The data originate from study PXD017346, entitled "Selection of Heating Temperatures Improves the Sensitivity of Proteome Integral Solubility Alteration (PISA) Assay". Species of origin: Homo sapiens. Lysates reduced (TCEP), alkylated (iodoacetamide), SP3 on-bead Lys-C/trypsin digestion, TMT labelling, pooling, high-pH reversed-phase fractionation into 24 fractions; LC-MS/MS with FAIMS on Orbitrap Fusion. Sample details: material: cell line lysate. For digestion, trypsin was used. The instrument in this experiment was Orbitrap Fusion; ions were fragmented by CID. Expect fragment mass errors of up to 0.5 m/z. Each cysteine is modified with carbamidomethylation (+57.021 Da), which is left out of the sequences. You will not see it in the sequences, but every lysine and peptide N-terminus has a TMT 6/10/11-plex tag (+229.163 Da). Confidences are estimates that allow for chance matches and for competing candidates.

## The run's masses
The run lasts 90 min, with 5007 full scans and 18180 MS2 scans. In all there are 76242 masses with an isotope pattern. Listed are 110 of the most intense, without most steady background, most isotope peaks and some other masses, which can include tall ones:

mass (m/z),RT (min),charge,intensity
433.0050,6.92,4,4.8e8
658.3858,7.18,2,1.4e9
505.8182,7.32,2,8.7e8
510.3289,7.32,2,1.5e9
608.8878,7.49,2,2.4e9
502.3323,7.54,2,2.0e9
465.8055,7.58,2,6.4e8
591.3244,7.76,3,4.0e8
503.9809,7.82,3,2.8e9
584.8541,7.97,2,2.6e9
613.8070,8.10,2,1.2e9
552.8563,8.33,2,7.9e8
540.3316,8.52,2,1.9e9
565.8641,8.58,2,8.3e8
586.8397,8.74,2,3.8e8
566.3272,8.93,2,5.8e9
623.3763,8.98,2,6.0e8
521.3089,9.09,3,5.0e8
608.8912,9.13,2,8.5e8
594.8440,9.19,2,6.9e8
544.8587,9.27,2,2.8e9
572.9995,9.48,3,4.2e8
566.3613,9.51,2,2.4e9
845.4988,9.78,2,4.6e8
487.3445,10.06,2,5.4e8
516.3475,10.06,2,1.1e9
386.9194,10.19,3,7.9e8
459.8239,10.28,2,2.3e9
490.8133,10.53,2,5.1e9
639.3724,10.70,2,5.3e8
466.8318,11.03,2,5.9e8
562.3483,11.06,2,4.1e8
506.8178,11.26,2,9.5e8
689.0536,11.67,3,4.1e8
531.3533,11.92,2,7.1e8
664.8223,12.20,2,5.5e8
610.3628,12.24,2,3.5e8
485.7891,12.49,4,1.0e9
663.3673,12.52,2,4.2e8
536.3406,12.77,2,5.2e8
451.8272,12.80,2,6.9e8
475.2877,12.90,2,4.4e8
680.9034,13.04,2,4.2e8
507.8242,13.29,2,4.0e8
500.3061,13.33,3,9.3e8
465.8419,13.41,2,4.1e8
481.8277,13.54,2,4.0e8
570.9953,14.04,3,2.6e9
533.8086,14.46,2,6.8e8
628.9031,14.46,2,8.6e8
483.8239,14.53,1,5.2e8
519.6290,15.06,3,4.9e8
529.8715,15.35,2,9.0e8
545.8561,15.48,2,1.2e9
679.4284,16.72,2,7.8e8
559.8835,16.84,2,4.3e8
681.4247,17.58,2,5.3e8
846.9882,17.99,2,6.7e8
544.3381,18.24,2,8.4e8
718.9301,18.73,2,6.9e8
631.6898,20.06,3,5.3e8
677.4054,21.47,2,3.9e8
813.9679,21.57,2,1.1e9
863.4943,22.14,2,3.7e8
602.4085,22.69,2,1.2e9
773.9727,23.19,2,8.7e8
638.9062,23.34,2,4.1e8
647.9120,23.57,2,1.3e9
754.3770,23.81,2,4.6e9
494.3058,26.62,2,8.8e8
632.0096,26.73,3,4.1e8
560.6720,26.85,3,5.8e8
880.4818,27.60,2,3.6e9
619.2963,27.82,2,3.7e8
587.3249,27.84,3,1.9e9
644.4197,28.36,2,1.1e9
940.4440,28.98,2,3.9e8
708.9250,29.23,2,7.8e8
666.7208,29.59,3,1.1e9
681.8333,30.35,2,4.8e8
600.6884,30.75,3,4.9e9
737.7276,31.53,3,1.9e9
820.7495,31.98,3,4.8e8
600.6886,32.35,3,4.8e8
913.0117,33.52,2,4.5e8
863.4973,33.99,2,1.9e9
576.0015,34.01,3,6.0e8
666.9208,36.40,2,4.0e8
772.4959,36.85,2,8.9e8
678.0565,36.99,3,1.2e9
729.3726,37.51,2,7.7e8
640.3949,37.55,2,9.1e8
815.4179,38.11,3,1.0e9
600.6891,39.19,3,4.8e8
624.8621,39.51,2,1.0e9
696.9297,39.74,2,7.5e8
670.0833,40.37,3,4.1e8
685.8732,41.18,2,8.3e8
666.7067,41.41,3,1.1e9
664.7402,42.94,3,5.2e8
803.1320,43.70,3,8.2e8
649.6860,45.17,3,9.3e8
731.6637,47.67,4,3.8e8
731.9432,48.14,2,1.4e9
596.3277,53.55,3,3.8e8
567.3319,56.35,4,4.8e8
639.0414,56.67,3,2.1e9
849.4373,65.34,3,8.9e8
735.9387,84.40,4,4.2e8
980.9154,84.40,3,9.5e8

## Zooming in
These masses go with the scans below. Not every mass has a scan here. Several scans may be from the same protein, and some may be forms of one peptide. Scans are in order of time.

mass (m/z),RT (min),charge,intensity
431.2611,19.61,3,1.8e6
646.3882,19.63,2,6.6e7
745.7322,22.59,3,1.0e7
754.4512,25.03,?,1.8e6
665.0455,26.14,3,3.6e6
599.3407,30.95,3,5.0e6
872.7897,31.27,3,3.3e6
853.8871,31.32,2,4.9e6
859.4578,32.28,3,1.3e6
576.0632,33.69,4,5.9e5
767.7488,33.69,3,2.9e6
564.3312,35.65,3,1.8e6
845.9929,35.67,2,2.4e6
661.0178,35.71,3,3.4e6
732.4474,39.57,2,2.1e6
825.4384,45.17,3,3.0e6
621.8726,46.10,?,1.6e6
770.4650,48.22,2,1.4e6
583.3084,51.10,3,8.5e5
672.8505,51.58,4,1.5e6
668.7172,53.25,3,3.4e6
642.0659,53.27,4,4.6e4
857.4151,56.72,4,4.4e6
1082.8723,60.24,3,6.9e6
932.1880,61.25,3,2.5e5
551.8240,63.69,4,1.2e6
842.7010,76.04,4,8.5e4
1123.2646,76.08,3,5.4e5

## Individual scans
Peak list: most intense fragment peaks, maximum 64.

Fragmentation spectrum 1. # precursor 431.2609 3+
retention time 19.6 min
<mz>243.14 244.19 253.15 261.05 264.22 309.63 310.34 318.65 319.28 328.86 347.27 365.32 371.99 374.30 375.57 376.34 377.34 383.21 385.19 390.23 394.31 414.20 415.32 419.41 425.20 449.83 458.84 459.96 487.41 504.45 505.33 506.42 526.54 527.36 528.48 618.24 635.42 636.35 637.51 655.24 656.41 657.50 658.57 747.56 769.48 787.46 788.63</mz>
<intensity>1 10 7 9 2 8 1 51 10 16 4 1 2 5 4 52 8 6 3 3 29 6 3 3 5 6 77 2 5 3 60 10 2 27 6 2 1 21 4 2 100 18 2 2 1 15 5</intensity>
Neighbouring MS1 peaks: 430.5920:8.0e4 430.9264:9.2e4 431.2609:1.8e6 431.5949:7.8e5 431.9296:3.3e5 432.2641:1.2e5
Fragment matches: {"y2++": 253.15, "y3++": 318.65, "b4++": 328.86, "y1": 376.34, "y1 M+1": 377.34, "y4++": 383.21, "b5-H2O++": 385.19, "b5++": 394.31, "b2": 414.20, "b6++": 458.84, "y2": 505.33, "y2 M+1": 506.42, "b3": 527.36, "b3 M+1": 528.48, "y3": 636.35, "y3 M+1": 637.51, "b4": 656.41, "b4 M+1": 657.50, "b5": 787.46, "b5 M+1": 788.63}
First choice: ALIEMEK
Est. probability: 0.99
Other candidates: none in contention
Source protein: Non-POU domain-containing octamer-binding protein (NONO, Q15233)

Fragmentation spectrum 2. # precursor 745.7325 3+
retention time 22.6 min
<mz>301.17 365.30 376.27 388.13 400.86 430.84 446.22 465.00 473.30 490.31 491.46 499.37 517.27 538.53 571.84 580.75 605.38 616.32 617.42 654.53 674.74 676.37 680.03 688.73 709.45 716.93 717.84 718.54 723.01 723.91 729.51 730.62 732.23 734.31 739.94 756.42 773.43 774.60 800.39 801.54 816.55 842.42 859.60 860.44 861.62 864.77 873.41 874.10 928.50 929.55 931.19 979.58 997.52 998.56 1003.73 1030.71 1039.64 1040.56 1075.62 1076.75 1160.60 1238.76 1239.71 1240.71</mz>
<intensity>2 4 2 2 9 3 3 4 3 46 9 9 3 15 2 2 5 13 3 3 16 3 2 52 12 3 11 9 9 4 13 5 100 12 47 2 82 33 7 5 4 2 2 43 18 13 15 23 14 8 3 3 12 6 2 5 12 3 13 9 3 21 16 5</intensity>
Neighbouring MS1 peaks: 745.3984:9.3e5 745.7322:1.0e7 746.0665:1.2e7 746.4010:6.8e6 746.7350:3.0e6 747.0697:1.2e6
Fragment matches: {"y1": 376.27, "b6++": 400.86, "b2": 446.22, "y2-NH3": 473.30, "y2": 490.31, "y2 M+1": 491.46, "y7++ or b3-H2O": 499.37, "b3": 517.27, "b8++": 538.53, "y8-H2O++": 571.84, "y8++": 580.75, "y3": 605.38, "b4": 616.32, "b4 M+1": 617.42, "y9++": 654.53, "y4": 676.37, "b10++": 688.73, "y10-H2O++": 709.45, "y10++": 718.54, "b11-H2O++": 723.01, "b5": 729.51, "b5 M+1": 730.62, "b11++": 732.23, "precursor-H2O+++": 739.94, "y5-NH3": 756.42, "y5": 773.43, "y5 M+1": 774.60, "b6": 800.39, "y6-H2O": 842.42, "y6": 860.44, "y6 M+1": 861.62, "b14++": 873.41, "b7": 928.50, "b7 M+1": 929.55, "y7-H2O": 979.58, "y7": 997.52, "y7 M+1": 998.56, "b8": 1075.62, "b8 M+1": 1076.75, "y8": 1160.60, "b9": 1238.76, "b9 M+1": 1239.71}
First choice: SEAVIAQFYHSPADNK
Est. probability: 0.99
Other candidates: none in contention
Source protein: Sortilin-related receptor (SORL1, Q92673)

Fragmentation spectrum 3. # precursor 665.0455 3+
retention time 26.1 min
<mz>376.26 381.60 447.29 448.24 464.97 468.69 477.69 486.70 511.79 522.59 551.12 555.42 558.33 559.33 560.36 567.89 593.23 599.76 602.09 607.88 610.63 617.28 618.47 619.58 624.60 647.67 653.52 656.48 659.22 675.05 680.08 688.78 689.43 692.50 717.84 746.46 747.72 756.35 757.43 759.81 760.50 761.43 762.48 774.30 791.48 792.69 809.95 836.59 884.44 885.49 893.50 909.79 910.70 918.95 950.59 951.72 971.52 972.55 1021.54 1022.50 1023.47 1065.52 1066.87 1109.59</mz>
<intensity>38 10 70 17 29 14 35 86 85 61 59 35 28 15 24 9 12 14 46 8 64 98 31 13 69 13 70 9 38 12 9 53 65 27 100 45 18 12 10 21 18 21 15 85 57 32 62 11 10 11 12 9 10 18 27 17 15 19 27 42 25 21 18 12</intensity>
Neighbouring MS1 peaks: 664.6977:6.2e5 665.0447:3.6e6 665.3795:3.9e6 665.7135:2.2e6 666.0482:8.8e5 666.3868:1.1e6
Fragment matches: {"y1": 376.26, "y2": 447.29, "y2 M+1": 448.24, "b6++": 464.97, "b8++": 551.12, "y3": 560.36, "y9++": 602.09, "y4": 617.28, "y4 M+1": 618.47, "b9++": 624.60, "precursor-H2O+++": 659.22, "b10-H2O++": 680.08, "b10++": 688.78, "b4": 692.50, "b11++": 717.84, "y5": 746.46, "b12++": 774.30, "b5": 791.48, "y6": 893.50, "y7": 950.59, "y7 M+1": 951.72, "y8": 1065.52}
First choice: TVYVVHDGFEGLAK
Est. probability: 0.99
Other candidates: none in contention
Source protein: ATP-dependent 6-phosphofructokinase, liver type (PFKL, P17858)

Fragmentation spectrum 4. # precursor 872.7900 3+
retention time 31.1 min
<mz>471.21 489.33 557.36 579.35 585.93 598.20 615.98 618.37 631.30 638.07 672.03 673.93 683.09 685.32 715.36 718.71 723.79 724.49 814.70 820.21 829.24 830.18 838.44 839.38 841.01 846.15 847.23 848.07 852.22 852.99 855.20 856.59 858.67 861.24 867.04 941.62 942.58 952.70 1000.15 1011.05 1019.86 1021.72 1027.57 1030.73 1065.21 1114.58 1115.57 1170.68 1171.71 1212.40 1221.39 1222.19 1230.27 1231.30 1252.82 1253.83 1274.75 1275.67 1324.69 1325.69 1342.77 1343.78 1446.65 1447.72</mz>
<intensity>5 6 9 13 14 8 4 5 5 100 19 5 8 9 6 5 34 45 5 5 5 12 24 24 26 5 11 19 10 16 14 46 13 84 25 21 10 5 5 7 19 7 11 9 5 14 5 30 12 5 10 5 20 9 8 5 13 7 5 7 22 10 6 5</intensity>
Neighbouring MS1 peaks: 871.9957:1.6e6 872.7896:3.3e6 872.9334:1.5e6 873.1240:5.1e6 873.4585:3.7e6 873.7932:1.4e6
Fragment matches: -
First choice: no confident match

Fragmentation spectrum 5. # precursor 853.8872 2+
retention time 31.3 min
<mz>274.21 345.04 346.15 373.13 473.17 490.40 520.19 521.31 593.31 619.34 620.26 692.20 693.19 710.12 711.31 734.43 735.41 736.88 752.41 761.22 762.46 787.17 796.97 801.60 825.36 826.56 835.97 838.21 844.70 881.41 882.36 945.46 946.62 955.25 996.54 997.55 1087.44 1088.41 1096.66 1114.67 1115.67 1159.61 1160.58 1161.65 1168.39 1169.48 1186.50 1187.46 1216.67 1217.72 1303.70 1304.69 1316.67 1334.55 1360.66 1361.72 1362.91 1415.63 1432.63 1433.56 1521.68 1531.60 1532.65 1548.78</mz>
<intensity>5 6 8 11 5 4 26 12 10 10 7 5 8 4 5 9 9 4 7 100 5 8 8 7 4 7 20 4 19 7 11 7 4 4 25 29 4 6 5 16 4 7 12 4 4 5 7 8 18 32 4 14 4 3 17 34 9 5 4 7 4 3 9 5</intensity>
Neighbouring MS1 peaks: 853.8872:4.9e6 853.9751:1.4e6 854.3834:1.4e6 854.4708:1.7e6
Fragment matches: -
First choice: no peptide assigned

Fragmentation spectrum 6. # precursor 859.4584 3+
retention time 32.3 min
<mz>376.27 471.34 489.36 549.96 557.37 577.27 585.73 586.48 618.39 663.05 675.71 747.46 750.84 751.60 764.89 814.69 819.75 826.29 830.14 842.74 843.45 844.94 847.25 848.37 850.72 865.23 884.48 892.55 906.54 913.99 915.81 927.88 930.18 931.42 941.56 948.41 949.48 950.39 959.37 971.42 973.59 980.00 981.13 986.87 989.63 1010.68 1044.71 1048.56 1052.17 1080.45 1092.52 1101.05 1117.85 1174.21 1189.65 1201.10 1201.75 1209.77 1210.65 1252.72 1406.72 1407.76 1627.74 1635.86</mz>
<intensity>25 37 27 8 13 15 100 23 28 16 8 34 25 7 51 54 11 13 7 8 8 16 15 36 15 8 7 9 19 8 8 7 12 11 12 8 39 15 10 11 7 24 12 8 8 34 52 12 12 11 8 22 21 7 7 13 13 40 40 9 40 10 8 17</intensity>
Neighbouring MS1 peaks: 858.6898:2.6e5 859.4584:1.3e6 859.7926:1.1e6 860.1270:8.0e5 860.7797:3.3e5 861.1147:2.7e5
Fragment matches: {"y1": 376.27, "y2-H2O or b6++": 471.34, "y2": 489.36, "b3": 557.37, "b8++": 585.73, "y3": 618.39, "b10++": 663.05, "y10++": 675.71, "y4": 747.46, "b12++": 764.89, "b13++": 814.69, "y5": 848.37, "b14++": 865.23, "b15-H2O++": 906.54, "b15++": 915.81, "b6": 941.56, "y6": 949.48, "y6 M+1": 950.39, "b16-NH3++ or b16-H2O++": 971.42, "b16++": 980.00, "y16++": 1010.68, "b17++": 1044.71, "y7": 1048.56, "b18-NH3++ or b18-H2O++": 1092.52, "b18++": 1101.05, "y18++": 1117.85, "y9": 1252.72, "y11": 1406.72, "y11 M+1": 1407.76, "b13": 1627.74, "y13": 1635.86}
First choice: IVDRIDNDGD(-h2o)GFVTTEELK
Est. probability: 0.80
Other candidates: IVDRIDND(-h2o)GDGFVTTEELK [0.10]
Source protein: Reticulocalbin-1 (RCN1, Q15293)

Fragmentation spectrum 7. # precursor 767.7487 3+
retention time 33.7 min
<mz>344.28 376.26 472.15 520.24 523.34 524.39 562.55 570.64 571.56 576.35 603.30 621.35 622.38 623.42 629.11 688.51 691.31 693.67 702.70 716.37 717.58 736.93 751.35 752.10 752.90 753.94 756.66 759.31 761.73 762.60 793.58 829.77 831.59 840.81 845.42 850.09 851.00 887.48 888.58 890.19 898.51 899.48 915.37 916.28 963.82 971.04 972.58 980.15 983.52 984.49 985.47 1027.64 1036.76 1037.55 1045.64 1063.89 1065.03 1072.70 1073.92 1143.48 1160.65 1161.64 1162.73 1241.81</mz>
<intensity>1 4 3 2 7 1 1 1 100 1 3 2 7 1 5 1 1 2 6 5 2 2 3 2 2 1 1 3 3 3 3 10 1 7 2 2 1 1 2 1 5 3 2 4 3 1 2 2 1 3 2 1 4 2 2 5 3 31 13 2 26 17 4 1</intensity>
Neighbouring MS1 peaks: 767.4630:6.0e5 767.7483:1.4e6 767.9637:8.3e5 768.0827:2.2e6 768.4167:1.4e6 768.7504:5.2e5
Fragment matches: {"y1": 376.26, "b2": 472.15, "y2": 523.34, "y2 M+1": 524.39, "y7++": 571.56, "b3": 603.30, "y3": 622.38, "y3 M+1": 623.42, "y8++": 629.11, "b4": 716.37, "y4": 751.35, "y11++": 793.58, "b7": 1045.64, "b8": 1160.65, "b8 M+1": 1161.64}
First choice: NQMLISEDSRFEVFK
Est. probability: 0.99
Other candidates: none in contention
Source protein: Inactive tyrosine-protein kinase 7 (PTK7, Q13308)

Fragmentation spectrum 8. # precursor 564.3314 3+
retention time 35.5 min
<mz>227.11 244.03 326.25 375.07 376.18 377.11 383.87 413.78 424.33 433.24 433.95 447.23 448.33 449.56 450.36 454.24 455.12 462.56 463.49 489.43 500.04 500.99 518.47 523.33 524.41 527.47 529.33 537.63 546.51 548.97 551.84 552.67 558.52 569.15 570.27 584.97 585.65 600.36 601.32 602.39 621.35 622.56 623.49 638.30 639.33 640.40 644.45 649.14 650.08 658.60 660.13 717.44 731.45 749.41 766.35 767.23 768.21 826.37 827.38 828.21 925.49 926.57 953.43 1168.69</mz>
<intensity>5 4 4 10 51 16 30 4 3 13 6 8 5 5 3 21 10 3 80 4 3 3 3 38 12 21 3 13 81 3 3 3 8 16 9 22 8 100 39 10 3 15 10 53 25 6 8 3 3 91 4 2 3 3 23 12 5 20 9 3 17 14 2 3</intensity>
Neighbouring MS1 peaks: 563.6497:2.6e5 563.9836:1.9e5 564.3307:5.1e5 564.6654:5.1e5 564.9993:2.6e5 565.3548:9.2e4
Fragment matches: {"y1": 376.18, "y1 M+1": 377.11, "y4++": 383.87, "b6++": 413.78, "y5-H2O++": 424.33, "y5++": 433.24, "b7-H2O++": 454.24, "b7++": 463.49, "y2": 523.33, "y2 M+1": 524.41, "b8++": 527.47, "y7++": 546.51, "b9++": 584.97, "b4": 600.36, "b4 M+1": 601.32, "y3-NH3": 621.35, "y3": 638.30, "y3 M+1": 639.33, "b10++": 658.60, "y4-NH3": 749.41, "y4": 766.35, "y4 M+1": 767.23, "b6": 826.37, "b6 M+1": 827.38, "b7": 925.49, "b9": 1168.69}
First choice: SIGIPEVQDFK
Est. probability: 0.99
Other candidates: none in contention
Source protein: Microtubule-actin cross-linking factor 1, isoforms 6/7 (MACF1, O94854)

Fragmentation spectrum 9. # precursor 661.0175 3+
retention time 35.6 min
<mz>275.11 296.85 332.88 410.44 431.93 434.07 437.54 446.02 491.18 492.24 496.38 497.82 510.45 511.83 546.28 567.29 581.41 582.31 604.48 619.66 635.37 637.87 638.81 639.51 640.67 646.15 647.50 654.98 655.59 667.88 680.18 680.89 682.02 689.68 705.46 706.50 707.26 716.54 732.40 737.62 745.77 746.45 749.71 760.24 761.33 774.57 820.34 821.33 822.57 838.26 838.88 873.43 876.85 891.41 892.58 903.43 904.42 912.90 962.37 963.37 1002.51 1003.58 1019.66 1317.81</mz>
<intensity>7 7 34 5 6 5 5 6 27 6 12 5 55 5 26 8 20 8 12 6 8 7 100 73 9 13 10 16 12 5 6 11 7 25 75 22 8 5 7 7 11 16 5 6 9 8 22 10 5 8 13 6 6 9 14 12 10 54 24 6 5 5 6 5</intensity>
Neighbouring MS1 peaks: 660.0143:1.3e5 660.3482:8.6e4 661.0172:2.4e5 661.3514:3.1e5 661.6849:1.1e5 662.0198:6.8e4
Fragment matches: {"b2++": 275.11, "b3++": 332.88, "y3": 434.07, "y4": 491.18, "y4 M+1": 492.24, "b6++": 510.45, "y10++ or b7++": 546.28, "b8++": 581.41, "y5": 604.48, "b9++": 638.81, "precursor-H2O+++": 654.98, "b10++": 689.68, "y6": 705.46, "y6 M+1": 706.50, "b11++": 745.77, "b12++": 774.57, "y7": 820.34, "y7 M+1": 821.33, "b13++": 838.88, "y8": 891.41, "y9": 962.37, "y9 M+1": 963.37, "b6-NH3": 1002.51, "b6": 1019.66, "y12": 1317.81}
First choice: YRDLIEAADTIGQMR
Est. probability: 0.99
Other candidates: none in contention
Source protein: Conserved oligomeric Golgi complex subunit 1 (COG1, Q8WTW3)

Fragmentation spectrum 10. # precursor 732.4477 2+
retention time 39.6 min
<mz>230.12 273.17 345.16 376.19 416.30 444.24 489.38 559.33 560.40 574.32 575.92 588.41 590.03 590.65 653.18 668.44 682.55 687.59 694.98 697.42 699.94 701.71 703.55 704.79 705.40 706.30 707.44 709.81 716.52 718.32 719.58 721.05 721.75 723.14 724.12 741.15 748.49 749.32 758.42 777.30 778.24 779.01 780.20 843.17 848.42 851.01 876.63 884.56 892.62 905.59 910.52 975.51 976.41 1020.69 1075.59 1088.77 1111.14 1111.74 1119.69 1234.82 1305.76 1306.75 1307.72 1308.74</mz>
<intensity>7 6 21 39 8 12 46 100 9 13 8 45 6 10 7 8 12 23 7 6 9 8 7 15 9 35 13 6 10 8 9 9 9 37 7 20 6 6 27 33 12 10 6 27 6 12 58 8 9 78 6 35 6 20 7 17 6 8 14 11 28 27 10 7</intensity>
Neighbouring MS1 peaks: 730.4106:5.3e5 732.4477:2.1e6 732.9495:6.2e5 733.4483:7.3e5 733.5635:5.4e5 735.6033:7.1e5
Fragment matches: {"b1": 345.16, "y1": 376.19, "a2": 416.30, "b2": 444.24, "y2": 489.38, "b3": 559.33, "b3 M+1": 560.40, "y3": 588.41, "y4": 687.59, "b4": 706.30, "b4 M+1": 707.44, "precursor-H2O++": 723.14, "a5": 749.32, "y5": 758.42, "b5": 777.30, "b5 M+1": 778.24, "a6": 848.42, "b6": 876.63, "y6": 905.59, "b7": 975.51, "b7 M+1": 976.41, "y7": 1020.69, "y8": 1119.69}
First choice: DVDFAVVLK
Est. probability: 0.99
Other candidates: none in contention
Source protein: Rhophilin-2 (RHPN2, Q8IUC4)

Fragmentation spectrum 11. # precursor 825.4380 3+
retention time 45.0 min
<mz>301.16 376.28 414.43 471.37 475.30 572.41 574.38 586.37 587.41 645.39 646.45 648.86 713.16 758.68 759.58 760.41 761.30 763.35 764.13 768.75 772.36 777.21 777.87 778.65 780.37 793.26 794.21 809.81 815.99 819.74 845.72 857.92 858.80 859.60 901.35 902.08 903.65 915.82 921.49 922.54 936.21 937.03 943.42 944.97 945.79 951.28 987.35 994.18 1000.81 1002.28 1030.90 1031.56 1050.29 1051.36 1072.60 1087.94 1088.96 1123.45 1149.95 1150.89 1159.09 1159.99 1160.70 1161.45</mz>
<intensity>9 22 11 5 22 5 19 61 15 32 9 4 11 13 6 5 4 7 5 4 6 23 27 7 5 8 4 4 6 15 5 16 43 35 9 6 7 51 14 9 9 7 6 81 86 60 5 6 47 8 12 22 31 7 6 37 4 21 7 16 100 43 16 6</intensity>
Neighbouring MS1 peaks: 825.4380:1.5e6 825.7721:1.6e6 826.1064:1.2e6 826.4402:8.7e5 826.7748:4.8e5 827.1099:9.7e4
Fragment matches: {"b1": 301.16, "y1": 376.28, "b2": 414.43, "b3": 471.37, "y2": 475.30, "b10++": 572.41, "y3": 574.38, "b4": 586.37, "b4 M+1": 587.41, "y4": 645.39, "y4 M+1": 646.45, "y5": 758.68, "y5 M+1": 759.58, "b6": 760.41, "b13++": 777.21, "precursor-H2O+++": 819.74, "y13++": 857.92, "b14++": 858.80, "y14++": 901.35, "y6-H2O": 903.65, "b15++": 915.82, "y6": 921.49, "y6 M+1": 922.54, "y15-H2O++": 936.21, "y15++": 944.97, "b16++": 951.28, "b17++": 1000.81, "y17++": 1030.90, "b18++": 1050.29, "y18++": 1087.94}
First choice: ALGDSSPSQAMQEYIAVVK + a sodium ion in place of a proton (+21.982 Da) (site open)
Est. probability: 0.90
Other candidates: none in contention
Source protein: Acyl-CoA-binding domain-containing protein 6 (ACBD6, Q9BR61)

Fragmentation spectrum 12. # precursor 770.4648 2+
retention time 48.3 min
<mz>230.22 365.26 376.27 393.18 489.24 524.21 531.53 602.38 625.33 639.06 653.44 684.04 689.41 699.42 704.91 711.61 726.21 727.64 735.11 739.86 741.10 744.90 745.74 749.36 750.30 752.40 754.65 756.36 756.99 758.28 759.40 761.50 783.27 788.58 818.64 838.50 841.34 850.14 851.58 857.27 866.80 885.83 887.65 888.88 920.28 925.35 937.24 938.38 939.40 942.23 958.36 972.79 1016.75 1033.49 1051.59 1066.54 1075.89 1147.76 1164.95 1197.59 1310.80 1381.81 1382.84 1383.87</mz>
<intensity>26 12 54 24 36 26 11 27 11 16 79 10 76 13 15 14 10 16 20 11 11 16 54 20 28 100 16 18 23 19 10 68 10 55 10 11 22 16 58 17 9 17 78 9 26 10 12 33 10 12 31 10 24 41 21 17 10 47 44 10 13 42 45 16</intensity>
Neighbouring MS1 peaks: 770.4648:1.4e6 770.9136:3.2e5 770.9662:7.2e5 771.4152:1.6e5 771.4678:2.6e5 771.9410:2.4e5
Fragment matches: {"a1": 365.26, "y1": 376.27, "b1": 393.18, "y2": 489.24, "b2": 524.21, "y3": 602.38, "a3": 625.33, "b3": 653.44, "y4": 689.41, "b4": 752.40, "precursor-H2O++": 761.50, "y5": 788.58, "b5": 851.58, "y6": 887.65, "b6": 938.38, "b6 M+1": 939.40, "y7": 1016.75, "b7-H2O": 1033.49, "b7": 1051.59, "y8": 1147.76}
First choice: YMEVVSLLK
Est. probability: 0.99
Other candidates: none in contention
Source protein: Glycerol-3-phosphate dehydrogenase, mitochondrial (GPD2, P43304)

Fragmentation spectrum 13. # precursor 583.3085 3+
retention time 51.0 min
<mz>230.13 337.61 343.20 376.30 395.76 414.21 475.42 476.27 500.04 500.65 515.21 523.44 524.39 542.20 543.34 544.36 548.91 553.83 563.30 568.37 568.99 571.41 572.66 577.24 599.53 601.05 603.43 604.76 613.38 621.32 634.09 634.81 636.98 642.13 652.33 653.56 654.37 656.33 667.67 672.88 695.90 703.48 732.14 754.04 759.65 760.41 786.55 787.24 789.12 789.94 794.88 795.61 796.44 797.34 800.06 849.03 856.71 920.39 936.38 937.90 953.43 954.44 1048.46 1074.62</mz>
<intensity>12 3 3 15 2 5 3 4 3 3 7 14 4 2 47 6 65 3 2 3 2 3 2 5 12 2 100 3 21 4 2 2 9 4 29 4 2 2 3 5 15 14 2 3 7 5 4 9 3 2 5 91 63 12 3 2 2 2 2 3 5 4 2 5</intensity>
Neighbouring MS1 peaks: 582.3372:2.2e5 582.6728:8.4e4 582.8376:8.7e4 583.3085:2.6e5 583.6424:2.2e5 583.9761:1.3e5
Fragment matches: -
First choice: no reliable match

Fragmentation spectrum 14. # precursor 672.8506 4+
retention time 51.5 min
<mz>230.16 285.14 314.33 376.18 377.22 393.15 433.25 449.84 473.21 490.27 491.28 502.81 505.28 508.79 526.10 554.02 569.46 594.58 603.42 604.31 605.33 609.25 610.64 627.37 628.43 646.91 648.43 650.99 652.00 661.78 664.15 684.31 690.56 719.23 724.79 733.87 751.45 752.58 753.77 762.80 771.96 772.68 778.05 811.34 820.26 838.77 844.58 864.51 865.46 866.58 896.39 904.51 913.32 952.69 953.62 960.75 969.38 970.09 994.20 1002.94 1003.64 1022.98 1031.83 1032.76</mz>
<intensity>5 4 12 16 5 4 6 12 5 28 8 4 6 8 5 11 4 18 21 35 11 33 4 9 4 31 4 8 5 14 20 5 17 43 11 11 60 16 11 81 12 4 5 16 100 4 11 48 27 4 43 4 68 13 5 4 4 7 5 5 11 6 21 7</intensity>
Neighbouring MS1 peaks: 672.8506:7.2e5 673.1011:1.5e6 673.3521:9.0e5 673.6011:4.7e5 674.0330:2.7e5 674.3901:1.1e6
Fragment matches: {"y1": 376.18, "b1": 393.15, "y2-NH3": 490.27, "y2-NH3 M+1": 491.28, "y8++": 569.46, "y10++": 690.56}
First choice: YSGSQMEILANQLTGLMDMK
Est. probability: 0.60
Other candidates: QSGTVYHNSQRESRPVQQTTR [0.15]
Source protein: Sortilin-related receptor (SORL1, Q92673), if the peptide is right

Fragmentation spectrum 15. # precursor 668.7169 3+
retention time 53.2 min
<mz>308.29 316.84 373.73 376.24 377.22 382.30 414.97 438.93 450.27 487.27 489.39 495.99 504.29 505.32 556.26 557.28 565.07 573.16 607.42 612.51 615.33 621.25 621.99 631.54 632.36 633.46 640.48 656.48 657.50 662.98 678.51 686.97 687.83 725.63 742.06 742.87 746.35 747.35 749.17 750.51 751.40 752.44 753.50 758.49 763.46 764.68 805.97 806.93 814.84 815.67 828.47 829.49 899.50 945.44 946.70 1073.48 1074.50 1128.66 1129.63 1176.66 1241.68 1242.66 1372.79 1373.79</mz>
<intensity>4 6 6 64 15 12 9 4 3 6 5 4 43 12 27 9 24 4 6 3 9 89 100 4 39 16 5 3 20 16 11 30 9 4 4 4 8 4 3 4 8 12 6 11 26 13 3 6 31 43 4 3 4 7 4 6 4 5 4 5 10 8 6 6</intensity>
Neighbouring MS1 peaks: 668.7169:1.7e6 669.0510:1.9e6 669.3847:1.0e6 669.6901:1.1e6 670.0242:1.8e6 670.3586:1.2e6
Fragment matches: {"y3++": 316.84, "y1": 376.24, "y1 M+1": 377.22, "y4++": 382.30, "b6++": 450.27, "y6++": 495.99, "y2": 504.29, "y2 M+1": 505.32, "b3": 556.26, "b3 M+1": 557.28, "b8++": 565.07, "b9-H2O++": 612.51, "y3-NH3": 615.33, "b9++": 621.25, "y3": 632.36, "y3 M+1": 633.46, "precursor-H2O+++": 662.98, "b10++": 686.97, "b11-H2O++": 742.06, "y4-NH3": 746.35, "y4-NH3 M+1": 747.35, "b5": 752.44, "b5 M+1": 753.50, "y4": 763.46, "b12-H2O++": 805.97, "b12++": 814.84, "b6": 899.50, "b8": 1128.66, "b8 M+1": 1129.63, "b9": 1241.68, "b9 M+1": 1242.66, "b10": 1372.79, "b10 M+1": 1373.79}
First choice: NVLPVFDNLMQQK
Est. probability: 0.99
Other candidates: none in contention
Source protein: Cathepsin D (CTSD, P07339)

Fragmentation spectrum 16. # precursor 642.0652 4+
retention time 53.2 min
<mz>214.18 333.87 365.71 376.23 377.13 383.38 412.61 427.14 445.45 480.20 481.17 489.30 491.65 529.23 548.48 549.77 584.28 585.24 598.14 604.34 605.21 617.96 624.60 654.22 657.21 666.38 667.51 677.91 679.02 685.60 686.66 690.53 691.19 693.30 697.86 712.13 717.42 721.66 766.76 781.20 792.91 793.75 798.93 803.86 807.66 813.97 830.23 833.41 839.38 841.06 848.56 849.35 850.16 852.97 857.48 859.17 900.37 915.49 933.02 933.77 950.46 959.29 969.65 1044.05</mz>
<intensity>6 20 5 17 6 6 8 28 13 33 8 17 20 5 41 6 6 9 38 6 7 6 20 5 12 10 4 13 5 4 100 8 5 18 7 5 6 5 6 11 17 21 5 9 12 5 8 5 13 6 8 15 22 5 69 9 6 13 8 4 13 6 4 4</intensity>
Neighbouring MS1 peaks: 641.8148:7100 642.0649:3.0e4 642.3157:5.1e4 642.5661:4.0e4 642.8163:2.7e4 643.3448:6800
Fragment matches: {"b3++": 333.87, "y1": 376.23, "y1 M+1": 377.13, "b4++": 427.14, "b2": 480.20, "b2 M+1": 481.17, "y2": 489.30, "b5++": 491.65, "b6++": 548.48, "b7++": 598.14, "b3": 666.38, "b3 M+1": 667.51, "y9++": 686.66, "b10++": 781.20, "y11++": 792.91, "y12-H2O++": 848.56, "b11++": 850.16, "y12++": 857.48, "b12++": 915.49}
First choice: IHWWENVYGFDMSCIK, carrying a sodium ion in place of a proton (+21.982 Da) at an undetermined site
Est. probability: 0.90
Other candidates: none in contention
Source protein: Protein arginine N-methyltransferase 1 (PRMT1, Q99873)

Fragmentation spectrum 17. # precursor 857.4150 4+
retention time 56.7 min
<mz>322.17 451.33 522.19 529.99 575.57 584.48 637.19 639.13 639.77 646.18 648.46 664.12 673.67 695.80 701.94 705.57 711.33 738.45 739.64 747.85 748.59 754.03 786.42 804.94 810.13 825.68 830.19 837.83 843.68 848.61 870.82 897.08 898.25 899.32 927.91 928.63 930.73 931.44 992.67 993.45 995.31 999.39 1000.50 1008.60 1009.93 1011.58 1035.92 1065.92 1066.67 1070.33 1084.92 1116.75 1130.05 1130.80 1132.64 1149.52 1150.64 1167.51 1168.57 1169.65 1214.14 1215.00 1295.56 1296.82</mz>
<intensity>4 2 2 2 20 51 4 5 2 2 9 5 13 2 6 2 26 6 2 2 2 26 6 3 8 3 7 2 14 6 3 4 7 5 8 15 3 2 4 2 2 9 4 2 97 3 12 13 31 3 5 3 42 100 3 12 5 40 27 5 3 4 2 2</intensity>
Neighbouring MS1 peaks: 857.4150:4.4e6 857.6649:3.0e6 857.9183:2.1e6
Fragment matches: {"y2": 322.17, "y3": 451.33, "y4": 522.19, "y10++": 584.48, "y5": 637.19, "y11++": 648.46, "y6": 738.45, "y6 M+1": 739.64, "y13++": 786.42, "b12++": 804.94, "y14++": 843.68, "y7": 898.25, "b14++": 927.91, "y8": 999.39, "b15++": 1009.93, "b16++": 1065.92, "y9": 1070.33, "b17++": 1130.05, "y10-H2O": 1149.52, "y10-H2O M+1": 1150.64, "y10": 1167.51, "y10 M+1": 1168.57, "b19++": 1214.14, "y11": 1295.56}
First choice: NCVVLSDIHIDIMDYIQPATCTDAEFR as its M+1 isotope
Est. probability: 0.99
Other candidates: none in contention
Source protein: Coatomer subunit beta (COPB1, P53618)

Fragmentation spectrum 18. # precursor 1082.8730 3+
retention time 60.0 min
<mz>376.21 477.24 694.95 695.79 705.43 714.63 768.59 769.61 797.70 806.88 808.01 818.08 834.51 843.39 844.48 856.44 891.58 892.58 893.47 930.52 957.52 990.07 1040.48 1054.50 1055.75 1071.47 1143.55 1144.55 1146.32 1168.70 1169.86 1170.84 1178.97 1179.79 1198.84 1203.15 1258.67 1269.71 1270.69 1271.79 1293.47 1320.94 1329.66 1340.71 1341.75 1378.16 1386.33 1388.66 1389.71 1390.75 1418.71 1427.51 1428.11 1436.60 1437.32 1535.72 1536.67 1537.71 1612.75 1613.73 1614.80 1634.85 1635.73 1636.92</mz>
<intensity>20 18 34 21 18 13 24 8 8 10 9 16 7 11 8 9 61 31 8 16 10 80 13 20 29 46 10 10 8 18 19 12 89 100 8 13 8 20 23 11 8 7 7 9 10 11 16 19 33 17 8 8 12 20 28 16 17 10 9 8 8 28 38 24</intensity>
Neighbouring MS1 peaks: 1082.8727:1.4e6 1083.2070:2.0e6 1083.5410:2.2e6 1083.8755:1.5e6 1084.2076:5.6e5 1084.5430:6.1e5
Fragment matches: {"y1": 376.21, "y2": 477.24, "b9++": 694.95, "y4": 705.43, "y13++": 806.88, "b11++": 818.08, "y5": 834.51, "b5": 843.39, "y14++": 856.44, "y6": 891.58, "y6 M+1": 892.58, "b6": 957.52, "b16++": 1040.48, "y7": 1054.50, "b7": 1143.55, "y8": 1168.70, "b18++": 1178.97, "y9": 1269.71, "y10": 1340.71, "b9": 1388.66, "b10": 1535.72, "b10 M+1": 1536.67, "y13": 1612.75, "y13 M+1": 1613.73, "b11": 1634.85}
First choice: EEILENWNMFVGSQATNYGEDLTK
Est. probability: 0.99
Other candidates: none in contention
Source protein: Reticulocalbin-1 (RCN1, Q15293)

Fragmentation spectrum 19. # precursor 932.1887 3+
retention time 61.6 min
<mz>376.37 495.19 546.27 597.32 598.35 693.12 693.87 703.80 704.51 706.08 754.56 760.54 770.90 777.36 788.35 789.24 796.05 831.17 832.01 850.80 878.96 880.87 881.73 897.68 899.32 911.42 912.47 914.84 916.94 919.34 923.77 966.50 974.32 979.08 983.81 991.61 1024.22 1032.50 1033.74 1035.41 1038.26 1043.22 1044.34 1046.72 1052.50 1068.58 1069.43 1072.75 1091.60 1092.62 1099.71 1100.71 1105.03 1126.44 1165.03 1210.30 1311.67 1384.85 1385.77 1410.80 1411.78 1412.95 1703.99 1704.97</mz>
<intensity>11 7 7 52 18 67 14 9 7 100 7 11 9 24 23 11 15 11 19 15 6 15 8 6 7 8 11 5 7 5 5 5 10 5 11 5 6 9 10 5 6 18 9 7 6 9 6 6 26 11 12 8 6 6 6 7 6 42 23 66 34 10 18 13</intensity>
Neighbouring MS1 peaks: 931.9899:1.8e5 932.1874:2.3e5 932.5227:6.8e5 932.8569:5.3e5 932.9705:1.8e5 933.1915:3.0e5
Fragment matches: {"y10++": 546.27, "y5": 597.32, "y5 M+1": 598.35, "y13++": 693.12, "b11++": 706.08, "b12++": 754.56, "b7": 966.50, "b18++": 1043.22, "y10": 1091.60, "y10 M+1": 1092.62, "b19++": 1099.71, "b10": 1311.67, "y13": 1384.85, "y13 M+1": 1385.77, "b11": 1410.80, "b11 M+1": 1411.78, "b14": 1703.99, "b14 M+1": 1704.97}
First choice: EPGLINLCANVPPVPGNILPPEVR
Est. probability: 0.90
Other candidates: none in contention
Source protein: PAX-interacting protein 1 (PAXIP1, Q6ZW49)

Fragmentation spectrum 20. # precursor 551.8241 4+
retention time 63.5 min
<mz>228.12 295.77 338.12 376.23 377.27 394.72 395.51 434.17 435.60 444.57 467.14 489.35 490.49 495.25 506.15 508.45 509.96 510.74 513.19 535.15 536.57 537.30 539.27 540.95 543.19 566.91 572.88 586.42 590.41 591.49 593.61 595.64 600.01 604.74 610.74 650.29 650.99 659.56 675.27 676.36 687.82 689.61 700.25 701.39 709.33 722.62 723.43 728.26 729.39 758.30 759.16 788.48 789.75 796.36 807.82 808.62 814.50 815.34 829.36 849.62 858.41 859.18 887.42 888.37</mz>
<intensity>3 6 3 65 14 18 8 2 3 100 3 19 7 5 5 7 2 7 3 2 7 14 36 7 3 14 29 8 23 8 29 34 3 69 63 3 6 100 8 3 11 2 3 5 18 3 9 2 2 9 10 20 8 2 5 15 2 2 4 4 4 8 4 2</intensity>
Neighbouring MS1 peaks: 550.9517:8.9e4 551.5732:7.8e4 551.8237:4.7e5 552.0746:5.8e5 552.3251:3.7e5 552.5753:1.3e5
Fragment matches: {"y1": 376.23, "y1 M+1": 377.27, "b6++": 394.72, "y2": 489.35, "y2 M+1": 490.49, "b9++": 537.30, "y9++": 566.91, "y3": 590.41, "y3 M+1": 591.49, "b10++": 593.61, "y10++": 595.64, "y11++": 659.56, "b5": 675.27, "b5 M+1": 676.36, "b12++": 687.82, "y4": 689.61, "y12++": 709.33, "b14++": 758.30, "b6": 788.48, "y6-NH3": 814.50, "b7": 887.42, "b7 M+1": 888.37}
First choice: STGEALVQGLMGAAVTLK
Est. probability: 0.99
Other candidates: none in contention
Source protein: Ubiquinone biosynthesis protein COQ9, mitochondrial (COQ9, O75208)

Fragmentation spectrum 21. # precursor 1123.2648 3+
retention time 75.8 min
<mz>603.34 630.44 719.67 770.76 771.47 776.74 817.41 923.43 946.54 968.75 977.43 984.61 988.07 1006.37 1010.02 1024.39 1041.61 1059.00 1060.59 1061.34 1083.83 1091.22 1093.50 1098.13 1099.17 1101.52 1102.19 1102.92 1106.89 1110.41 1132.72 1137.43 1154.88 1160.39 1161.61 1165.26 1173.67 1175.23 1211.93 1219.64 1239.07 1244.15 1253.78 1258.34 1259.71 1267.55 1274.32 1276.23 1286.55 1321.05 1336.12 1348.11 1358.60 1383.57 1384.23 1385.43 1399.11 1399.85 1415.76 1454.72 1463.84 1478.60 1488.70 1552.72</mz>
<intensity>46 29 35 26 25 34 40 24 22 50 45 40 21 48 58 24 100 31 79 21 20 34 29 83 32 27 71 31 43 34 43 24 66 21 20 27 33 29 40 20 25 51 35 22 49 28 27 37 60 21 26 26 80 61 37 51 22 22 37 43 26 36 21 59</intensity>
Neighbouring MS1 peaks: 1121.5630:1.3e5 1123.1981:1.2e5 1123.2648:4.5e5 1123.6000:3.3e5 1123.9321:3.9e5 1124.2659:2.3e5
Fragment matches: {"y3": 603.34, "b5": 771.47, "y5": 817.41, "y6": 946.54, "b15++": 977.43, "b7": 984.61, "b16++": 1041.61, "y7": 1060.59, "b17++": 1098.13, "b18++": 1154.88, "y8": 1173.67, "b19++": 1211.93, "b20-NH3++ or b20-H2O++": 1267.55, "b20++": 1276.23, "y9": 1286.55, "b10": 1358.60, "b22++": 1383.57, "y22++": 1399.11, "y10": 1415.76, "y23++": 1463.84, "y11": 1552.72}
First choice: VLESINVQMDENTLHEILNEVDLNK
Est. probability: 0.99
Other candidates: none in contention
Source protein: Glycerol-3-phosphate dehydrogenase, mitochondrial (GPD2, P43304)

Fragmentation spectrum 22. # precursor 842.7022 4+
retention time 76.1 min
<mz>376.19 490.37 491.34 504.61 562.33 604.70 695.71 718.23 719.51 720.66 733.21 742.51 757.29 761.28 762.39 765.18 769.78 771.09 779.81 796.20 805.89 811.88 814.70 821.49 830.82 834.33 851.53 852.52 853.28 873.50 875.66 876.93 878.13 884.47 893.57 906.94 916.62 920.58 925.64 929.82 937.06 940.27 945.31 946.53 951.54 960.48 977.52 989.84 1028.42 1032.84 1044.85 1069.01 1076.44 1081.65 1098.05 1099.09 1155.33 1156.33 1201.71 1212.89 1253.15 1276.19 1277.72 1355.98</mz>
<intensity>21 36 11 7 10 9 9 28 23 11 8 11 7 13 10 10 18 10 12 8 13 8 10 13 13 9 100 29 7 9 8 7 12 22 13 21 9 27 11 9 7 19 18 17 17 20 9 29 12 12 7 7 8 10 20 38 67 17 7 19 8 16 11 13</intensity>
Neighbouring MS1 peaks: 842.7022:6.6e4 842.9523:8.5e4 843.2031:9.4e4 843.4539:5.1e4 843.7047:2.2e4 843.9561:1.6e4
Fragment matches: {"y1": 376.19, "y2": 490.37, "y2 M+1": 491.34, "y4": 718.23, "b13++": 851.53, "b17++": 1098.05, "b20++": 1276.19, "y21++": 1355.98}
First choice: VLESINVQMDENTLHEILNEVDLNK
Est. probability: 0.90
Other candidates: none in contention
Source protein: Glycerol-3-phosphate dehydrogenase, mitochondrial (GPD2, P43304)

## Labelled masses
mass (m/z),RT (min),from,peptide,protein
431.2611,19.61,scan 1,ALIEMEK,NONO
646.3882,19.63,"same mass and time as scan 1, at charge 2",ALIEMEK,NONO
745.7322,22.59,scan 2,SEAVIAQFYHSPADNK,SORL1
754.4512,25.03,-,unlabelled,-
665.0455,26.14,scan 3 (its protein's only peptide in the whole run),TVYVVHDGFEGLAK,PFKL (rests on one peptide)
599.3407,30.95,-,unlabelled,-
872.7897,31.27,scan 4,unlabelled,-
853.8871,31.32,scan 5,unlabelled,-
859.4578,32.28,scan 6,IVDRIDNDGD(-h2o)GFVTTEELK (site uncertain),RCN1
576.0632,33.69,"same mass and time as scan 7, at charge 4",NQMLISEDSRFEVFK,PTK7
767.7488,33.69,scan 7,NQMLISEDSRFEVFK,PTK7
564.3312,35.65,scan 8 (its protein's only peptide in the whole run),SIGIPEVQDFK,MACF1 (rests on one peptide)
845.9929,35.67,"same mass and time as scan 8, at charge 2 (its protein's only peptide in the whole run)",SIGIPEVQDFK,MACF1 (rests on one peptide)
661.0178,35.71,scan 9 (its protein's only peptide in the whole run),YRDLIEAADTIGQMR,COG1 (rests on one peptide)
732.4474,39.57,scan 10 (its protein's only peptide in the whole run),DVDFAVVLK,RHPN2 (rests on one peptide)
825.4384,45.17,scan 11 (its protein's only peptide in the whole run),ALGDSSPSQAMQEYIAVVK with a sodium ion in place of a proton (+21.982 Da) (unlocalised),ACBD6 (rests on one peptide)
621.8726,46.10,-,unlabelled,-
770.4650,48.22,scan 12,YMEVVSLLK,GPD2
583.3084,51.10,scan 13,unlabelled,-
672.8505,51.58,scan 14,YSGSQMEILANQLTGLMDMK (uncertain),"SORL1, if the peptide is right"
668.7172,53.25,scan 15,NVLPVFDNLMQQK,CTSD
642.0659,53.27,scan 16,IHWWENVYGFDMSCIK with a sodium ion in place of a proton (+21.982 Da); the site is not settled,PRMT1
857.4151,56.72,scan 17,NCVVLSDIHIDIMDYIQPATCTDAEFR as its M+1 isotope,COPB1
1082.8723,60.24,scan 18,EEILENWNMFVGSQATNYGEDLTK,RCN1
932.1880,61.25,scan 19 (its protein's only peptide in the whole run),EPGLINLCANVPPVPGNILPPEVR,PAXIP1 (rests on one peptide)
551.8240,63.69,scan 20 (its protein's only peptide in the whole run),STGEALVQGLMGAAVTLK,COQ9 (rests on one peptide)
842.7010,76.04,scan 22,VLESINVQMDENTLHEILNEVDLNK,GPD2
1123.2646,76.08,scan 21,VLESINVQMDENTLHEILNEVDLNK,GPD2

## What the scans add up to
- Scans 6 and 18: 2 peptides of Reticulocalbin-1 (RCN1, Q15293). These scans cover residues 87-105 and 303-326 of its 331 residues.
- Scans 12, 21 and 22: 2 peptides of Glycerol-3-phosphate dehydrogenase, mitochondrial (GPD2, P43304). These scans cover residues 246-254 and 651-675 of its 727 residues.